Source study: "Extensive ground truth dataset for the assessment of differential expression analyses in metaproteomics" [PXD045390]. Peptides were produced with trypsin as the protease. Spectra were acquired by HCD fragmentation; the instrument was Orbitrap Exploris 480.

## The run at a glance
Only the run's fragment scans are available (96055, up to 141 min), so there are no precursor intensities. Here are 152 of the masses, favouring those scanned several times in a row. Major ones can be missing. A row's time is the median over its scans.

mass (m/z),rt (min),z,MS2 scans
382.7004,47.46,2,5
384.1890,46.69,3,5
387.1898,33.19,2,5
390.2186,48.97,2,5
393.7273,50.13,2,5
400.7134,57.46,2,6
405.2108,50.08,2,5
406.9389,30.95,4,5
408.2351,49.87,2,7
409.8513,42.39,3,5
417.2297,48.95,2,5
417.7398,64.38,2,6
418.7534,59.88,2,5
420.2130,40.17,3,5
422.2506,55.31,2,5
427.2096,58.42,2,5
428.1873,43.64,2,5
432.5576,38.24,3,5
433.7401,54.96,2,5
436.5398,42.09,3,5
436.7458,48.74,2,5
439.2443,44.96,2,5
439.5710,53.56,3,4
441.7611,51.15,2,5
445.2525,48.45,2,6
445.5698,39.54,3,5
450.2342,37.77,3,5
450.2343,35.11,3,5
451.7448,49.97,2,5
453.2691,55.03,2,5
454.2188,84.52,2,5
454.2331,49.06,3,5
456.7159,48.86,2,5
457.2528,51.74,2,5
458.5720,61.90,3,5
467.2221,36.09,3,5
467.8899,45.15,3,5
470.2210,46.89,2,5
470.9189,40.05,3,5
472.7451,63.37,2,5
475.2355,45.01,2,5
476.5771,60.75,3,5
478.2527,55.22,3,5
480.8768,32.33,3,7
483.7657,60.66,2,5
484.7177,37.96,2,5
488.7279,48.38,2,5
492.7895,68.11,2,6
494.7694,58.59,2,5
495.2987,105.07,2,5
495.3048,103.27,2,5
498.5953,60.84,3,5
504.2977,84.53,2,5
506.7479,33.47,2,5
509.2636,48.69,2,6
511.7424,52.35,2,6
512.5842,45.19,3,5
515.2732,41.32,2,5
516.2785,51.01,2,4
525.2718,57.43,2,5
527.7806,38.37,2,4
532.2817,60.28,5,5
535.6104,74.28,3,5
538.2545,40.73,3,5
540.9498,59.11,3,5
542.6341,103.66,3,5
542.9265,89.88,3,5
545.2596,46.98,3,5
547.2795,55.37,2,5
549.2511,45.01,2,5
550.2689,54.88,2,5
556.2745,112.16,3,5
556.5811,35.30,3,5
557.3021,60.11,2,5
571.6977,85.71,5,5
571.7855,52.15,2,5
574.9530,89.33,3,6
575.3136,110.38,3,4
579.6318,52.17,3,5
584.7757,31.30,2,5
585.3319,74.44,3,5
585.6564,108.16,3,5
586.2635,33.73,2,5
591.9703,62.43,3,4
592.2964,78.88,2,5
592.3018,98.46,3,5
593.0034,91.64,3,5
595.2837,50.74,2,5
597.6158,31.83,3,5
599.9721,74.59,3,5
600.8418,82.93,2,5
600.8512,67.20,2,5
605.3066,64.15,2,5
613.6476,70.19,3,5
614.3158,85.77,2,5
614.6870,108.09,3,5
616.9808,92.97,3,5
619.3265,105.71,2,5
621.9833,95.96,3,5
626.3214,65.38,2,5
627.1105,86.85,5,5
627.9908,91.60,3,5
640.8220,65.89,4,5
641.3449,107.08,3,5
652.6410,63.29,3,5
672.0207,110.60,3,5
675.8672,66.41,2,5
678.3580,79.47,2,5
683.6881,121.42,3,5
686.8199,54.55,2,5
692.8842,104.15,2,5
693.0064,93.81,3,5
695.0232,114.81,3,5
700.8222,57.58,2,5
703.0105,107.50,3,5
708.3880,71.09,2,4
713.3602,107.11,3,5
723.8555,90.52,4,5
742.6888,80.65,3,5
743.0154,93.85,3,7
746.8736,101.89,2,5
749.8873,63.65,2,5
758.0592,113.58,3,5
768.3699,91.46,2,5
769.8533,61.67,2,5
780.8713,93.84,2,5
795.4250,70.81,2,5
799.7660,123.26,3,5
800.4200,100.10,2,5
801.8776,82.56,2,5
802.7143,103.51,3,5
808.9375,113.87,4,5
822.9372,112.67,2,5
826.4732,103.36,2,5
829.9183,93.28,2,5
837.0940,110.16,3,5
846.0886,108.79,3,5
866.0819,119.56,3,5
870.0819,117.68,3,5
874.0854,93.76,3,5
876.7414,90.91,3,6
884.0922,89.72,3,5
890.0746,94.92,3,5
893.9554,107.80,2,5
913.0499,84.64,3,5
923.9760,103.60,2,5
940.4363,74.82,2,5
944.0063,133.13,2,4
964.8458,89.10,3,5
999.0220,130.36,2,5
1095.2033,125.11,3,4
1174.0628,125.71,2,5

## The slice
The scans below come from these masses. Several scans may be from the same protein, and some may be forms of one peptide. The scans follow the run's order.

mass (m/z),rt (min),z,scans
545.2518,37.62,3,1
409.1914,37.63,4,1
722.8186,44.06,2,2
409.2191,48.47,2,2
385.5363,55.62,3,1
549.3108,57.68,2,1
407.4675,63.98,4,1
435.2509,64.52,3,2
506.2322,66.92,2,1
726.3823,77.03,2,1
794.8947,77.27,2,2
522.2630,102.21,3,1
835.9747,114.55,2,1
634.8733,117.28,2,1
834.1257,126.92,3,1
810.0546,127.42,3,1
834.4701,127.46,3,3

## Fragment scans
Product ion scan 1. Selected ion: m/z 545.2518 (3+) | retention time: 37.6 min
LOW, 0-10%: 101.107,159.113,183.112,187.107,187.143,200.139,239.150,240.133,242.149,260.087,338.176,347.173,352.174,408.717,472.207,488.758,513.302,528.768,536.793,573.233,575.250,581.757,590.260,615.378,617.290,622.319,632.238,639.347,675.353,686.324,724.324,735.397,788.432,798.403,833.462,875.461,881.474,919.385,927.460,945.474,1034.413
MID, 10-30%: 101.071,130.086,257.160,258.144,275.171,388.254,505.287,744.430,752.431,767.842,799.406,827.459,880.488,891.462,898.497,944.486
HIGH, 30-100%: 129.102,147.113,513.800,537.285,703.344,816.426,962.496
Fragment assignments: 101.107 -> imm. K; 159.113 -> a2; 187.107 -> b2; 472.207 -> y3; 581.757 -> y9++; 632.238 -> y4; 724.324 -> y12++; 767.842 -> y13++; 919.385 -> y7; 1034.413 -> y8
Suggested sequence: VSGDIKDSSIC(+57.02)HC(+57.02)R [about even, 45%]; or VSGDLKDSSIC(+57.02)HC(+57.02)R [about even, 45%]
These differ only by I and L, which have the same mass.
Probable co-eluting peptide: KAM(+15.99)ENLLQK, charge 2, m/z 545.80; its peaks: 147.113 -> y1; 200.139 -> b2; 275.171 -> y2; 347.173 -> b3; 388.254 -> y3; 590.260 -> b5; 615.378 -> y5; 703.344 -> b6; 816.426 -> b7; 891.462 -> y7; 944.486 -> b8; 962.496 -> y8

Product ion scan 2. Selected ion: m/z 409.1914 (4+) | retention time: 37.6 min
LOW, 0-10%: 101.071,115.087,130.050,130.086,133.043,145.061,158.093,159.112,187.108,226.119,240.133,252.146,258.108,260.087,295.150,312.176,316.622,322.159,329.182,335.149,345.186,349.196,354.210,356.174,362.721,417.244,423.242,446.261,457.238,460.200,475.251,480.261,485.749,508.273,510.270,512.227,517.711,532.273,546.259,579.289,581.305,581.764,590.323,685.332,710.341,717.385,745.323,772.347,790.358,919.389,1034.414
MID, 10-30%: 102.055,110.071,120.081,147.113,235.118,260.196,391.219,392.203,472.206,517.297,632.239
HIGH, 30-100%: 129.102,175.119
Fragment assignments: 110.071 -> imm. H; 133.043 -> imm. C(cam); 158.093 -> y1-NH3; 159.112 -> a2; 175.119 -> y1; 187.108 -> b2; 226.119 -> b3-H2O; 260.087 -> internal SGD; 316.622 -> y4++; 335.149 -> y2; 460.200 -> y7++; 472.206 -> y3; 512.227 -> y13+++; 517.711 -> y8++; 632.239 -> y4; 745.323 -> y5; 919.389 -> y7; 1034.414 -> y8
Suggested sequence: VSGDIKDSSIC(+57.02)HC(+57.02)R [about even, 50%]; or VSGDLKDSSIC(+57.02)HC(+57.02)R [about even, 50%]
These differ only by I and L, which have the same mass.

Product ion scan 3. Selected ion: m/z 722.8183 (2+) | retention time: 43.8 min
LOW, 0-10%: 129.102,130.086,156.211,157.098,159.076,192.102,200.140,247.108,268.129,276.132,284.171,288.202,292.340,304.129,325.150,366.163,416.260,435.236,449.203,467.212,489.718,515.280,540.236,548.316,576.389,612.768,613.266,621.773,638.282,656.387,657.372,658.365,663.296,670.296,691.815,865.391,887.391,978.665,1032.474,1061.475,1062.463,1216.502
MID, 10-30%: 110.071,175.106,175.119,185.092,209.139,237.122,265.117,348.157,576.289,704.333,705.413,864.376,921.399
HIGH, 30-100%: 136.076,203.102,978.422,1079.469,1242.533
Fragment assignments: 136.076 -> imm. Y; 159.076 -> internal TG; 175.106 -> a2; 175.119 -> y1; 185.092 -> b2-H2O; 203.102 -> b2; 237.122 -> internal TY-CO; 247.108 -> internal TY-H2O; 265.117 -> internal TY; 288.202 -> y2; 348.157 -> b3-H2O; 366.163 -> b3; 416.260 -> y4; 449.203 -> b4-H2O; 467.212 -> b4; 489.718 -> y9++; 540.236 -> y10++; 576.289 -> y5; 612.768 -> y11-H2O++; 613.266 -> y11-H2O++ 13C; 621.773 -> y11++; 663.296 -> y12-H2O++; 864.376 -> y7; 921.399 -> y8; 978.422 -> y9; 1079.469 -> y10; 1242.533 -> y11
Suggested sequence: TTYTGGC(+57.02)QC(+57.02)GAIR [almost certain, 99%]

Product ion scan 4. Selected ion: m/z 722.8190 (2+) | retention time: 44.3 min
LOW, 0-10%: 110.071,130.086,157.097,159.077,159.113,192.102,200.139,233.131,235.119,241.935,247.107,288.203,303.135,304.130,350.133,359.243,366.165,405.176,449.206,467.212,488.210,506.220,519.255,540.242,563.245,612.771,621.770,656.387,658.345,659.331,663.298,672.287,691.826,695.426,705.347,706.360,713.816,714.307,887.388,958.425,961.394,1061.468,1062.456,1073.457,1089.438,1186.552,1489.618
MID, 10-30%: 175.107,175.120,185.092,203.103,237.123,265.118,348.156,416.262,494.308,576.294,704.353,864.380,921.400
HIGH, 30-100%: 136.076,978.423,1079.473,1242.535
The same precursor as scan 3 and at about the same time. Recurring here: that scan's y5, y7, y8, y9, y10, y10++, y11 and y11++.
Fragment assignments: 136.076 -> imm. Y; 159.077 -> internal TG; 175.107 -> a2; 175.120 -> y1; 185.092 -> b2-H2O; 203.103 -> b2; 237.123 -> internal TY-CO; 247.107 -> internal TY-H2O; 265.118 -> internal TY; 288.203 -> y2; 348.156 -> b3-H2O; 359.243 -> y3; 366.165 -> b3; 416.262 -> y4; 449.206 -> b4-H2O; 467.212 -> b4; 506.220 -> b5-H2O; 540.242 -> y10++; 563.245 -> b6-H2O; 576.294 -> y5; 612.771 -> y11-H2O++; 621.770 -> y11++; 663.298 -> y12-H2O++; 672.287 -> y12++; 704.353 -> y6; 713.816 -> prec-H2O++; 714.307 -> prec-NH3++; 864.380 -> y7; 921.400 -> y8; 961.394 -> y9-NH3; 978.423 -> y9; 1061.468 -> y10-H2O; 1062.456 -> y10-NH3; 1079.473 -> y10; 1242.535 -> y11
Suggested sequence: TTYTGGC(+57.02)QC(+57.02)GAIR [almost certain, 99%]

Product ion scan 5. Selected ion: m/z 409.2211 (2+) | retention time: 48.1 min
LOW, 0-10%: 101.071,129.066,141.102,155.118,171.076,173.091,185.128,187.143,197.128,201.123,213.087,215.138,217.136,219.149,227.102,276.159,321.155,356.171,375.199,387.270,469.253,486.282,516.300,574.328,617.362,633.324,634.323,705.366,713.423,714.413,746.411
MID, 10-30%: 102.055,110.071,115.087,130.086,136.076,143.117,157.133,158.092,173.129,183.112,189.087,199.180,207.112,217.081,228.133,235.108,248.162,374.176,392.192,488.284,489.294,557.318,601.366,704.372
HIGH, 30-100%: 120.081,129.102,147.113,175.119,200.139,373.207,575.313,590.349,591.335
Fragment assignments: none made
Suggested sequence: unknown

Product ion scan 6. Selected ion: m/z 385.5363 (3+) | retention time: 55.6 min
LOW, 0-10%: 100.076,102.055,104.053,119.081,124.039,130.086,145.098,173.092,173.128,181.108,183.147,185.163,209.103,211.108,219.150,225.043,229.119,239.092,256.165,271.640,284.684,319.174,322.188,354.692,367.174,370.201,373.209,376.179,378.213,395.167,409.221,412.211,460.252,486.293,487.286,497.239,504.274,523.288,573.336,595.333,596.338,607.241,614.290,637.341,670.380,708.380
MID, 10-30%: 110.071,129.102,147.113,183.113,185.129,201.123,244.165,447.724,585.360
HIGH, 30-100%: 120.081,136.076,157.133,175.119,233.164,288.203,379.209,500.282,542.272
Fragment assignments: 110.071 -> imm. H; 120.081 -> imm. F; 175.119 -> y1; 233.164 -> a2; 288.203 -> y2; 319.174 -> y5++; 354.692 -> y6++; 395.167 -> internal ADAH; 412.211 -> y7++; 447.724 -> y8++; 500.282 -> y4; 637.341 -> y5; 708.380 -> y6
Suggested sequence: FIADAHPDIR [almost certain, 99%]

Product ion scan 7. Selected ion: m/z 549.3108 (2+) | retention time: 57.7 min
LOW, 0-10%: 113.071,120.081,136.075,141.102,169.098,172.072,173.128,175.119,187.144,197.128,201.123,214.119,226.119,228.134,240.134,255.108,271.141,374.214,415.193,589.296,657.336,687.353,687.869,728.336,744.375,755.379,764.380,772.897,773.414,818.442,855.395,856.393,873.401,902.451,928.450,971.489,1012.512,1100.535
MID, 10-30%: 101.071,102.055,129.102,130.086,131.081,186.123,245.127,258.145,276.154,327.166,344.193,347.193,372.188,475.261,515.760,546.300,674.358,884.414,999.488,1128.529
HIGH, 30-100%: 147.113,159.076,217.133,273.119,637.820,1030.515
Fragment assignments: none made
Suggested sequence: unidentified
Seems to contain ions of: TGNVPFPDRDTVAEK, charge 3, m/z 549.28; its peaks: 147.113 -> y1; 159.076 -> b2; 273.119 -> b3; 276.154 -> y2; 347.193 -> y3; 372.188 -> b4; 818.442 -> y7; 1030.515 -> y9

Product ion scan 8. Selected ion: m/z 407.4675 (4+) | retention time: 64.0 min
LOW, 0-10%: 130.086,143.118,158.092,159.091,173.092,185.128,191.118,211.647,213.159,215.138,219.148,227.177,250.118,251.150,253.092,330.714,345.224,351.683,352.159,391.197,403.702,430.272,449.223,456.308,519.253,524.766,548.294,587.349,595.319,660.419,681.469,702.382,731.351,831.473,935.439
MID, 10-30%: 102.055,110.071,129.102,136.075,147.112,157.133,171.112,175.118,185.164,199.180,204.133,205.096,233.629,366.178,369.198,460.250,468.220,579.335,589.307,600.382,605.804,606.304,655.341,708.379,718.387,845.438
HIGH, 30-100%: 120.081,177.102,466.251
Fragment assignments: 102.055 -> imm. E; 110.071 -> imm. H; 120.081 -> imm. F; 143.118 -> a2; 158.092 -> y1-NH3; 171.112 -> b2; 175.118 -> y1; 177.102 -> internal GF-CO; 205.096 -> internal GF; 233.629 -> y4++; 251.150 -> internal HL; 253.092 -> internal DH; 352.159 -> internal VDH; 366.178 -> internal DHL; 369.198 -> y3; 449.223 -> y4-NH3; 466.251 -> y4; 524.766 -> b9++; 548.294 -> y9++; 579.335 -> y5; 605.804 -> y10++; 606.304 -> y10++ 13C; 655.341 -> y11++; 708.379 -> y6; 845.438 -> y7
Suggested sequence: IGFVDHLHELPGHR [almost certain, 99%]

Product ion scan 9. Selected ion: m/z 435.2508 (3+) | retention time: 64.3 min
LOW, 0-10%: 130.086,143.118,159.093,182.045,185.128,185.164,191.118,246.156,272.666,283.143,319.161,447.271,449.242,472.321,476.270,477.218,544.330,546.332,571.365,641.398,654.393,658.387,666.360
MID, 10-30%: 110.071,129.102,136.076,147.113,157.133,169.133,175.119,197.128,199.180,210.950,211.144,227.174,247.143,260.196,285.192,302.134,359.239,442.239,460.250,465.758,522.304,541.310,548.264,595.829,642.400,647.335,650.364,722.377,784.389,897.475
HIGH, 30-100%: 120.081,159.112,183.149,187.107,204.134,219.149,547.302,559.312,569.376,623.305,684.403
Fragment assignments: 175.119 -> y1; 183.149 -> a2; 211.144 -> b2; 246.156 -> y2; 359.239 -> y3; 449.242 -> y8++; 547.302 -> y10++; 595.829 -> y11++; 897.475 -> y8
Suggested sequence: LPPVQPTPDLAR [highly likely, 90%]
Probable co-eluting peptide: SVDPLLAR, charge 2, m/z 435.76; its peaks: 187.107 -> b2; 302.134 -> b3; 472.321 -> y4; 569.376 -> y5; 684.403 -> y6

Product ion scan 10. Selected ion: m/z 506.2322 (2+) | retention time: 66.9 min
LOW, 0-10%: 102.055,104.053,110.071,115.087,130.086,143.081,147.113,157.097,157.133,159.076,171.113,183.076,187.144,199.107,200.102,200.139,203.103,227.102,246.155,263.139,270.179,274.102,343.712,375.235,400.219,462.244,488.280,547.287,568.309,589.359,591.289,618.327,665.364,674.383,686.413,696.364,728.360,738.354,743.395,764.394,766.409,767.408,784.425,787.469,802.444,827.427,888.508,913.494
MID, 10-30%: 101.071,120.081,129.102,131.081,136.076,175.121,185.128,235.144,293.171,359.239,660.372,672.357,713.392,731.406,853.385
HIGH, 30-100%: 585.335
Fragment assignments: 102.055 -> imm. E; 120.081 -> imm. F; 131.081 -> a2; 159.076 -> b2; 175.121 -> y1; 274.102 -> b3; 462.244 -> y3; 591.289 -> y4; 738.354 -> y5; 853.385 -> y6
Suggested sequence: GTDFEWTR [more likely than not, 70%]; or SADFEWTR [less likely, 5%]
Different peptides fit this precursor.

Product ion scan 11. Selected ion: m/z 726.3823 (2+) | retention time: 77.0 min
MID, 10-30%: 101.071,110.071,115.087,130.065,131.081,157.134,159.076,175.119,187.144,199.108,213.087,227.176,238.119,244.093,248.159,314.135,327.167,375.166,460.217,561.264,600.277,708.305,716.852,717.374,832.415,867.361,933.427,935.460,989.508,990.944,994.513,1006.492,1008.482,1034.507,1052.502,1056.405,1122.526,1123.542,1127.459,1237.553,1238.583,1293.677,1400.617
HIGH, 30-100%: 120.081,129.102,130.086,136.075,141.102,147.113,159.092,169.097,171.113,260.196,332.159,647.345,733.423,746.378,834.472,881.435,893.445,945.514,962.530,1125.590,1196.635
Fragment assignments: 101.071 -> imm. Q; 129.102 -> y1-H2O; 130.086 -> y1-NH3; 131.081 -> a2; 136.075 -> imm. Y; 141.102 -> internal PA-CO; 147.113 -> y1; 159.076 -> b2; 169.097 -> internal PA; 171.113 -> internal TP-CO; 199.108 -> internal TP; 238.119 -> b3-H2O; 260.196 -> y2; 327.167 -> b4; 332.159 -> internal PAY; 375.166 -> internal PYN; 460.217 -> internal PAYQ; 561.264 -> internal PAYQT; 600.277 -> b6-H2O; 647.345 -> y11++; 717.374 -> prec-H2O++; 733.423 -> y6; 834.472 -> y7; 962.530 -> y8; 1125.590 -> y9; 1196.635 -> y10; 1293.677 -> y11
Suggested sequence: GTPAYQTPYNVLK [almost certain, 99%]

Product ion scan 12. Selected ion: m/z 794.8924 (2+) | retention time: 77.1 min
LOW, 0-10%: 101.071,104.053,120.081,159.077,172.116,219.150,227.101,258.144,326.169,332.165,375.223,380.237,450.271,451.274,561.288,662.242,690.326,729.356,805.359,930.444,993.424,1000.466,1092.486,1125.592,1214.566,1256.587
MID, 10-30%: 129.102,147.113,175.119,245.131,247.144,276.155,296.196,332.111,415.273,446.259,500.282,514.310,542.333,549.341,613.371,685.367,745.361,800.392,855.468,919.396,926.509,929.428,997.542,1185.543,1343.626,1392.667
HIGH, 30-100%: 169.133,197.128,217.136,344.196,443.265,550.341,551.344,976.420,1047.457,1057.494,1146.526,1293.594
Fragment assignments: 120.081 -> imm. F; 129.102 -> y1-H2O; 147.113 -> y1; 169.133 -> a2; 197.128 -> b2; 219.150 -> internal VF-CO; 247.144 -> internal VF; 258.144 -> y2-H2O; 276.155 -> y2; 296.196 -> b3; 344.196 -> internal PVF; 375.223 -> y3; 415.273 -> a4; 443.265 -> b4; 446.259 -> y4; 542.333 -> b5; 561.288 -> y5; 613.371 -> b6; 690.326 -> y6; 745.361 -> y14++; 805.359 -> y7; 919.396 -> y8; 976.420 -> y9; 1047.457 -> y10; 1146.526 -> y11; 1214.566 -> b12; 1293.594 -> y12; 1392.667 -> y13
Suggested sequence: VPVFVAGNDEDAVEK [almost certain, 99%]
Probable co-eluting peptide: DTDMQAAGLGQPIDR, charge 2, m/z 794.38; its peaks: 175.119 -> y1; 332.111 -> b3; 500.282 -> y4; 662.242 -> b6; 685.367 -> y6; 855.468 -> y8; 926.509 -> y9; 997.542 -> y10; 1125.592 -> y11

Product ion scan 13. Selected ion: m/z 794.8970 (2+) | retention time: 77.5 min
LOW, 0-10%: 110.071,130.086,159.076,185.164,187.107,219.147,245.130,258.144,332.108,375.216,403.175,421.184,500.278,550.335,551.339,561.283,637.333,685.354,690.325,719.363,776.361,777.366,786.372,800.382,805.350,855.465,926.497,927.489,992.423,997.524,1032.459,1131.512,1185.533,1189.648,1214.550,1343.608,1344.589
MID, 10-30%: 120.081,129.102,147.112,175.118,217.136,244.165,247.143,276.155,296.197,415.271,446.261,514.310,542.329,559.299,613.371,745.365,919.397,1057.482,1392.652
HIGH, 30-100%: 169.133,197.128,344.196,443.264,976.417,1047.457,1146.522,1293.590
The same precursor as scan 12 and at about the same time. The peaks in common include scan 12's y7, y8, y9, y10, y11, y12, y13 and y14++.
Fragment assignments: 120.081 -> imm. F; 129.102 -> y1-H2O; 130.086 -> y1-NH3; 147.112 -> y1; 169.133 -> a2; 197.128 -> b2; 219.147 -> internal VF-CO; 247.143 -> internal VF; 258.144 -> y2-H2O; 276.155 -> y2; 296.197 -> b3; 344.196 -> internal PVF; 403.175 -> y7++; 415.271 -> a4; 443.264 -> b4; 446.261 -> y4; 542.329 -> b5; 561.283 -> y5; 613.371 -> b6; 690.325 -> y6; 745.365 -> y14++; 786.372 -> prec-NH3++; 805.350 -> y7; 919.397 -> y8; 976.417 -> y9; 1047.457 -> y10; 1146.522 -> y11; 1214.550 -> b12; 1293.590 -> y12; 1392.652 -> y13
Suggested sequence: VPVFVAGNDEDAVEK [almost certain, 99%]
Probable co-eluting peptide: DTDMQAAGLGQPIDR, charge 2, m/z 794.38; its peaks: 175.118 -> y1; 332.108 -> b3; 500.278 -> y4; 855.465 -> y8; 926.497 -> y9

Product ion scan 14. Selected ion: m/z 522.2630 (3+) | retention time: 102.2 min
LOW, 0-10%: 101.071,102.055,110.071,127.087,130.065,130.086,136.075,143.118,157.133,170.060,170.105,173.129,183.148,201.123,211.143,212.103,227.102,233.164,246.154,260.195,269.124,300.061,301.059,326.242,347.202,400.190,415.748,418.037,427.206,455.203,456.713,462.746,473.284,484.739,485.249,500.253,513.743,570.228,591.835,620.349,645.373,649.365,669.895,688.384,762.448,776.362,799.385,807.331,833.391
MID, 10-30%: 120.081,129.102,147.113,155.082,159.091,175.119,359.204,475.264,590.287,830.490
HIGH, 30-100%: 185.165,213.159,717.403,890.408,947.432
Fragment assignments: none made
Suggested sequence: no confident match

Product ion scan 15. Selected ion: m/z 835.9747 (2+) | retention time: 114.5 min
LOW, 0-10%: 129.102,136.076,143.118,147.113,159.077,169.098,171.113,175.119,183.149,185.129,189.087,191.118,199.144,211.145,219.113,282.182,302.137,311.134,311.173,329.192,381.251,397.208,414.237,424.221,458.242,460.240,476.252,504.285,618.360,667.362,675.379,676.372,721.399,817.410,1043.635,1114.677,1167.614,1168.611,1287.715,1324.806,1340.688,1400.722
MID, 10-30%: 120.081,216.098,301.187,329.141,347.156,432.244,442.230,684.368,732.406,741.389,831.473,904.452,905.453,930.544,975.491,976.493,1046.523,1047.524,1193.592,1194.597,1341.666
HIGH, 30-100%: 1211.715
Fragment assignments: 120.081 -> imm. F; 129.102 -> y1-H2O; 147.113 -> y1; 189.087 -> b2; 282.182 -> internal LPA; 311.173 -> internal VGGP; 329.141 -> b4-H2O; 347.156 -> b4; 381.251 -> internal PAIV; 432.244 -> a5; 442.230 -> b5-H2O; 460.240 -> b5; 504.285 -> y5-NH3; 618.360 -> y6; 675.379 -> y7; 732.406 -> y8; 831.473 -> y9; 930.544 -> y10; 1043.635 -> y11; 1114.677 -> y12; 1211.715 -> y13; 1324.806 -> y14
Suggested sequence: STGTLPAIVVGGPFGAVK [almost certain, 99%]
Probable co-eluting peptide: SAGIFFAAYGPPISDR, charge 2, m/z 834.92; its peaks: 159.077 -> b2; 175.119 -> y1; 216.098 -> b3; 476.252 -> b5; 684.368 -> y6; 741.389 -> y7; 904.452 -> y8; 975.491 -> y9; 1046.523 -> y10; 1193.592 -> y11

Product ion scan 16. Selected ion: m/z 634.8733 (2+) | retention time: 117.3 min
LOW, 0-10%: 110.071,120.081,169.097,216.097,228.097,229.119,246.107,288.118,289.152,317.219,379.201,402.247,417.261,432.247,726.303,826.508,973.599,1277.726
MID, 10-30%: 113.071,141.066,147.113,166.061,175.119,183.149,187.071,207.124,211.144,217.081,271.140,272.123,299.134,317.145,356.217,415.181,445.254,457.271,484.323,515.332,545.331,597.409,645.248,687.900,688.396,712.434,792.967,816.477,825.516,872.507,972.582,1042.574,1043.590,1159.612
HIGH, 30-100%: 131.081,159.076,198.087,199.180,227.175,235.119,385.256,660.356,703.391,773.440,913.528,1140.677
Fragment assignments: 175.119 -> y1; 199.180 -> a2; 227.175 -> b2; 356.217 -> b3; 402.247 -> y3; 457.271 -> y8++; 515.332 -> y4; 703.391 -> y6; 816.477 -> y7; 913.528 -> y8; 1042.574 -> y9
Suggested sequence: LLEPLGMLNIR [almost certain, 99%]
Probable co-eluting peptide: ASGTPLPHPAFLDLVPIR, charge 3, m/z 634.36; its peaks: 159.076 -> b2; 216.097 -> b3; 317.145 -> b4; 385.256 -> y3; 484.323 -> y4; 597.409 -> y5; 712.434 -> y6; 825.516 -> y7; 1140.677 -> y10

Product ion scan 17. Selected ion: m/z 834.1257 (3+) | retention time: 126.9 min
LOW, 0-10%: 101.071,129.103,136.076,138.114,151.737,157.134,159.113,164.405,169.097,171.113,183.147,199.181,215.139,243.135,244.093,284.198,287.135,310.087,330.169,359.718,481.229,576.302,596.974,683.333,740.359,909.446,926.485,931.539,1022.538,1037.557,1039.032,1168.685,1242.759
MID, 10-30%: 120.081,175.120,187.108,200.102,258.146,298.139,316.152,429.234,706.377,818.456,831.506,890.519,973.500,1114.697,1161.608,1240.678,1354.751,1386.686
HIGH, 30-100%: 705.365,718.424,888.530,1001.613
Fragment assignments: 101.071 -> imm. Q; 120.081 -> imm. F; 159.113 -> a2; 169.097 -> b2-H2O; 171.113 -> internal IG; 175.120 -> y1; 187.108 -> b2; 215.139 -> internal TI; 243.135 -> internal EI; 244.093 -> internal GEG; 284.198 -> internal LIG; 298.139 -> b3-H2O; 316.152 -> b3; 330.169 -> internal SEI; 359.718 -> y6++; 429.234 -> b4; 576.302 -> b5; 718.424 -> y6; 831.506 -> y7; 888.530 -> y8; 926.485 -> b9-H2O; 1001.613 -> y9; 1114.697 -> y10; 1242.759 -> y12; 1386.686 -> b14
Suggested sequence: VSEIFGPTIQGEGALIGLPTVFVR [highly likely, 90%]

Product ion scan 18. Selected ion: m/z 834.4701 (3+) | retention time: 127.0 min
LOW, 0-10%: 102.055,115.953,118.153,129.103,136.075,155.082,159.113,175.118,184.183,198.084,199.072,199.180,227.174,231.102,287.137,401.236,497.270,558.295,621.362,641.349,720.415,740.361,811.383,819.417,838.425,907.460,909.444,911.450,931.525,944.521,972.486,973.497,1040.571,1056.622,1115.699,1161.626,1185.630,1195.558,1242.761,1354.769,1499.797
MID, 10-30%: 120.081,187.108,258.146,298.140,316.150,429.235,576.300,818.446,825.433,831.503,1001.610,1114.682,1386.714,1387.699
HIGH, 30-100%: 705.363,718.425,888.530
Fragment assignments: 102.055 -> imm. E; 120.081 -> imm. F; 155.082 -> internal GP; 159.113 -> a2; 175.118 -> y1; 187.108 -> b2; 199.180 -> internal LI-CO; 227.174 -> internal LI; 298.140 -> b3-H2O; 316.150 -> b3; 401.236 -> a4; 429.235 -> b4; 497.270 -> internal PTIQG; 558.295 -> b5-H2O; 576.300 -> b5; 621.362 -> y5; 718.425 -> y6; 831.503 -> y7; 888.530 -> y8; 944.521 -> b9; 1001.610 -> y9; 1114.682 -> y10; 1242.761 -> y12; 1354.769 -> y13-NH3; 1386.714 -> b14; 1499.797 -> b15
Suggested sequence: VSEIFGPTIQGEGALIGLPTVFVR selected as M+1 [almost certain, 98%]

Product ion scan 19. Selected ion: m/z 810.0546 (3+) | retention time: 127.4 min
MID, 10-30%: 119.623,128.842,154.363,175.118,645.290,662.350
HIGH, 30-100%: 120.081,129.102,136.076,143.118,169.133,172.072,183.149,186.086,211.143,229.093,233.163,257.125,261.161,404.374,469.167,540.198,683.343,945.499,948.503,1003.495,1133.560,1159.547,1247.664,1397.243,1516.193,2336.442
Fragment assignments: none made
Suggested sequence: unassigned

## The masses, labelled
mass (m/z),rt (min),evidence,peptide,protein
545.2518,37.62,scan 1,VSGDIKDSSIC(+57.02)HC(+57.02)R (I or L uncertain),CENP-V/GFA domain-containing protein (Q1MJ23)
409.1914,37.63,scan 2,VSGDIKDSSIC(+57.02)HC(+57.02)R (I or L uncertain),CENP-V/GFA domain-containing protein (Q1MJ23)
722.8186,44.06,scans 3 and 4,TTYTGGC(+57.02)QC(+57.02)GAIR,CENP-V/GFA domain-containing protein (Q1MJ23)
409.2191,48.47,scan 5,unknown,-
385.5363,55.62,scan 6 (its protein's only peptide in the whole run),FIADAHPDIR,Component of ABC transporter (Q1MFE7) (rests on one peptide)
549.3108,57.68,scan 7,unknown,-
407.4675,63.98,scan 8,IGFVDHLHELPGHR,CENP-V/GFA domain-containing protein (Q1MJ23)
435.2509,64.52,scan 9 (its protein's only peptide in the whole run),LPPVQPTPDLAR,HTH iclR-type domain-containing protein (A0A3P4AQT0) (rests on one peptide)
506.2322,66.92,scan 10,GTDFEWTR (uncertain),-
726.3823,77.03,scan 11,GTPAYQTPYNVLK,PET hydrolase/cutinase-like domain-containing protein (Q1M6P2)
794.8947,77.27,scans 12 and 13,VPVFVAGNDEDAVEK,Oxidoreductase (Q1MFW4)
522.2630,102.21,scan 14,unknown,-
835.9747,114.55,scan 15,STGTLPAIVVGGPFGAVK,PET hydrolase/cutinase-like domain-containing protein (Q1M6P2)
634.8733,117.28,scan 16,LLEPLGMLNIR,Oxidoreductase (Q1MFW4)
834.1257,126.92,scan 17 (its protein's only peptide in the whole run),VSEIFGPTIQGEGALIGLPTVFVR,exsD (rests on one peptide)
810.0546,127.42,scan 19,unknown,-
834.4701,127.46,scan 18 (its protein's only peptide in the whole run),VSEIFGPTIQGEGALIGLPTVFVR selected as M+1,exsD (rests on one peptide)

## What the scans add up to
- Scans 1, 2, 3, 4 and 8: 3 peptides of CENP-V/GFA domain-containing protein (RL1542, Q1MJ23, Rhizobium johnstonii). These scans cover residues 2-14, 17-30 and 112-125 of its 158 residues.
- Scans 11 and 15: 2 peptides of PET hydrolase/cutinase-like domain-containing protein (pRL110145, Q1M6P2, Rhizobium johnstonii). These scans cover residues 85-102 and 234-246 of its 362 residues.
- Scans 12, 13 and 16: 2 peptides of Oxidoreductase (RL2670, Q1MFW4, Rhizobium johnstonii). These scans cover residues 139-153 and 176-186 of its 206 residues.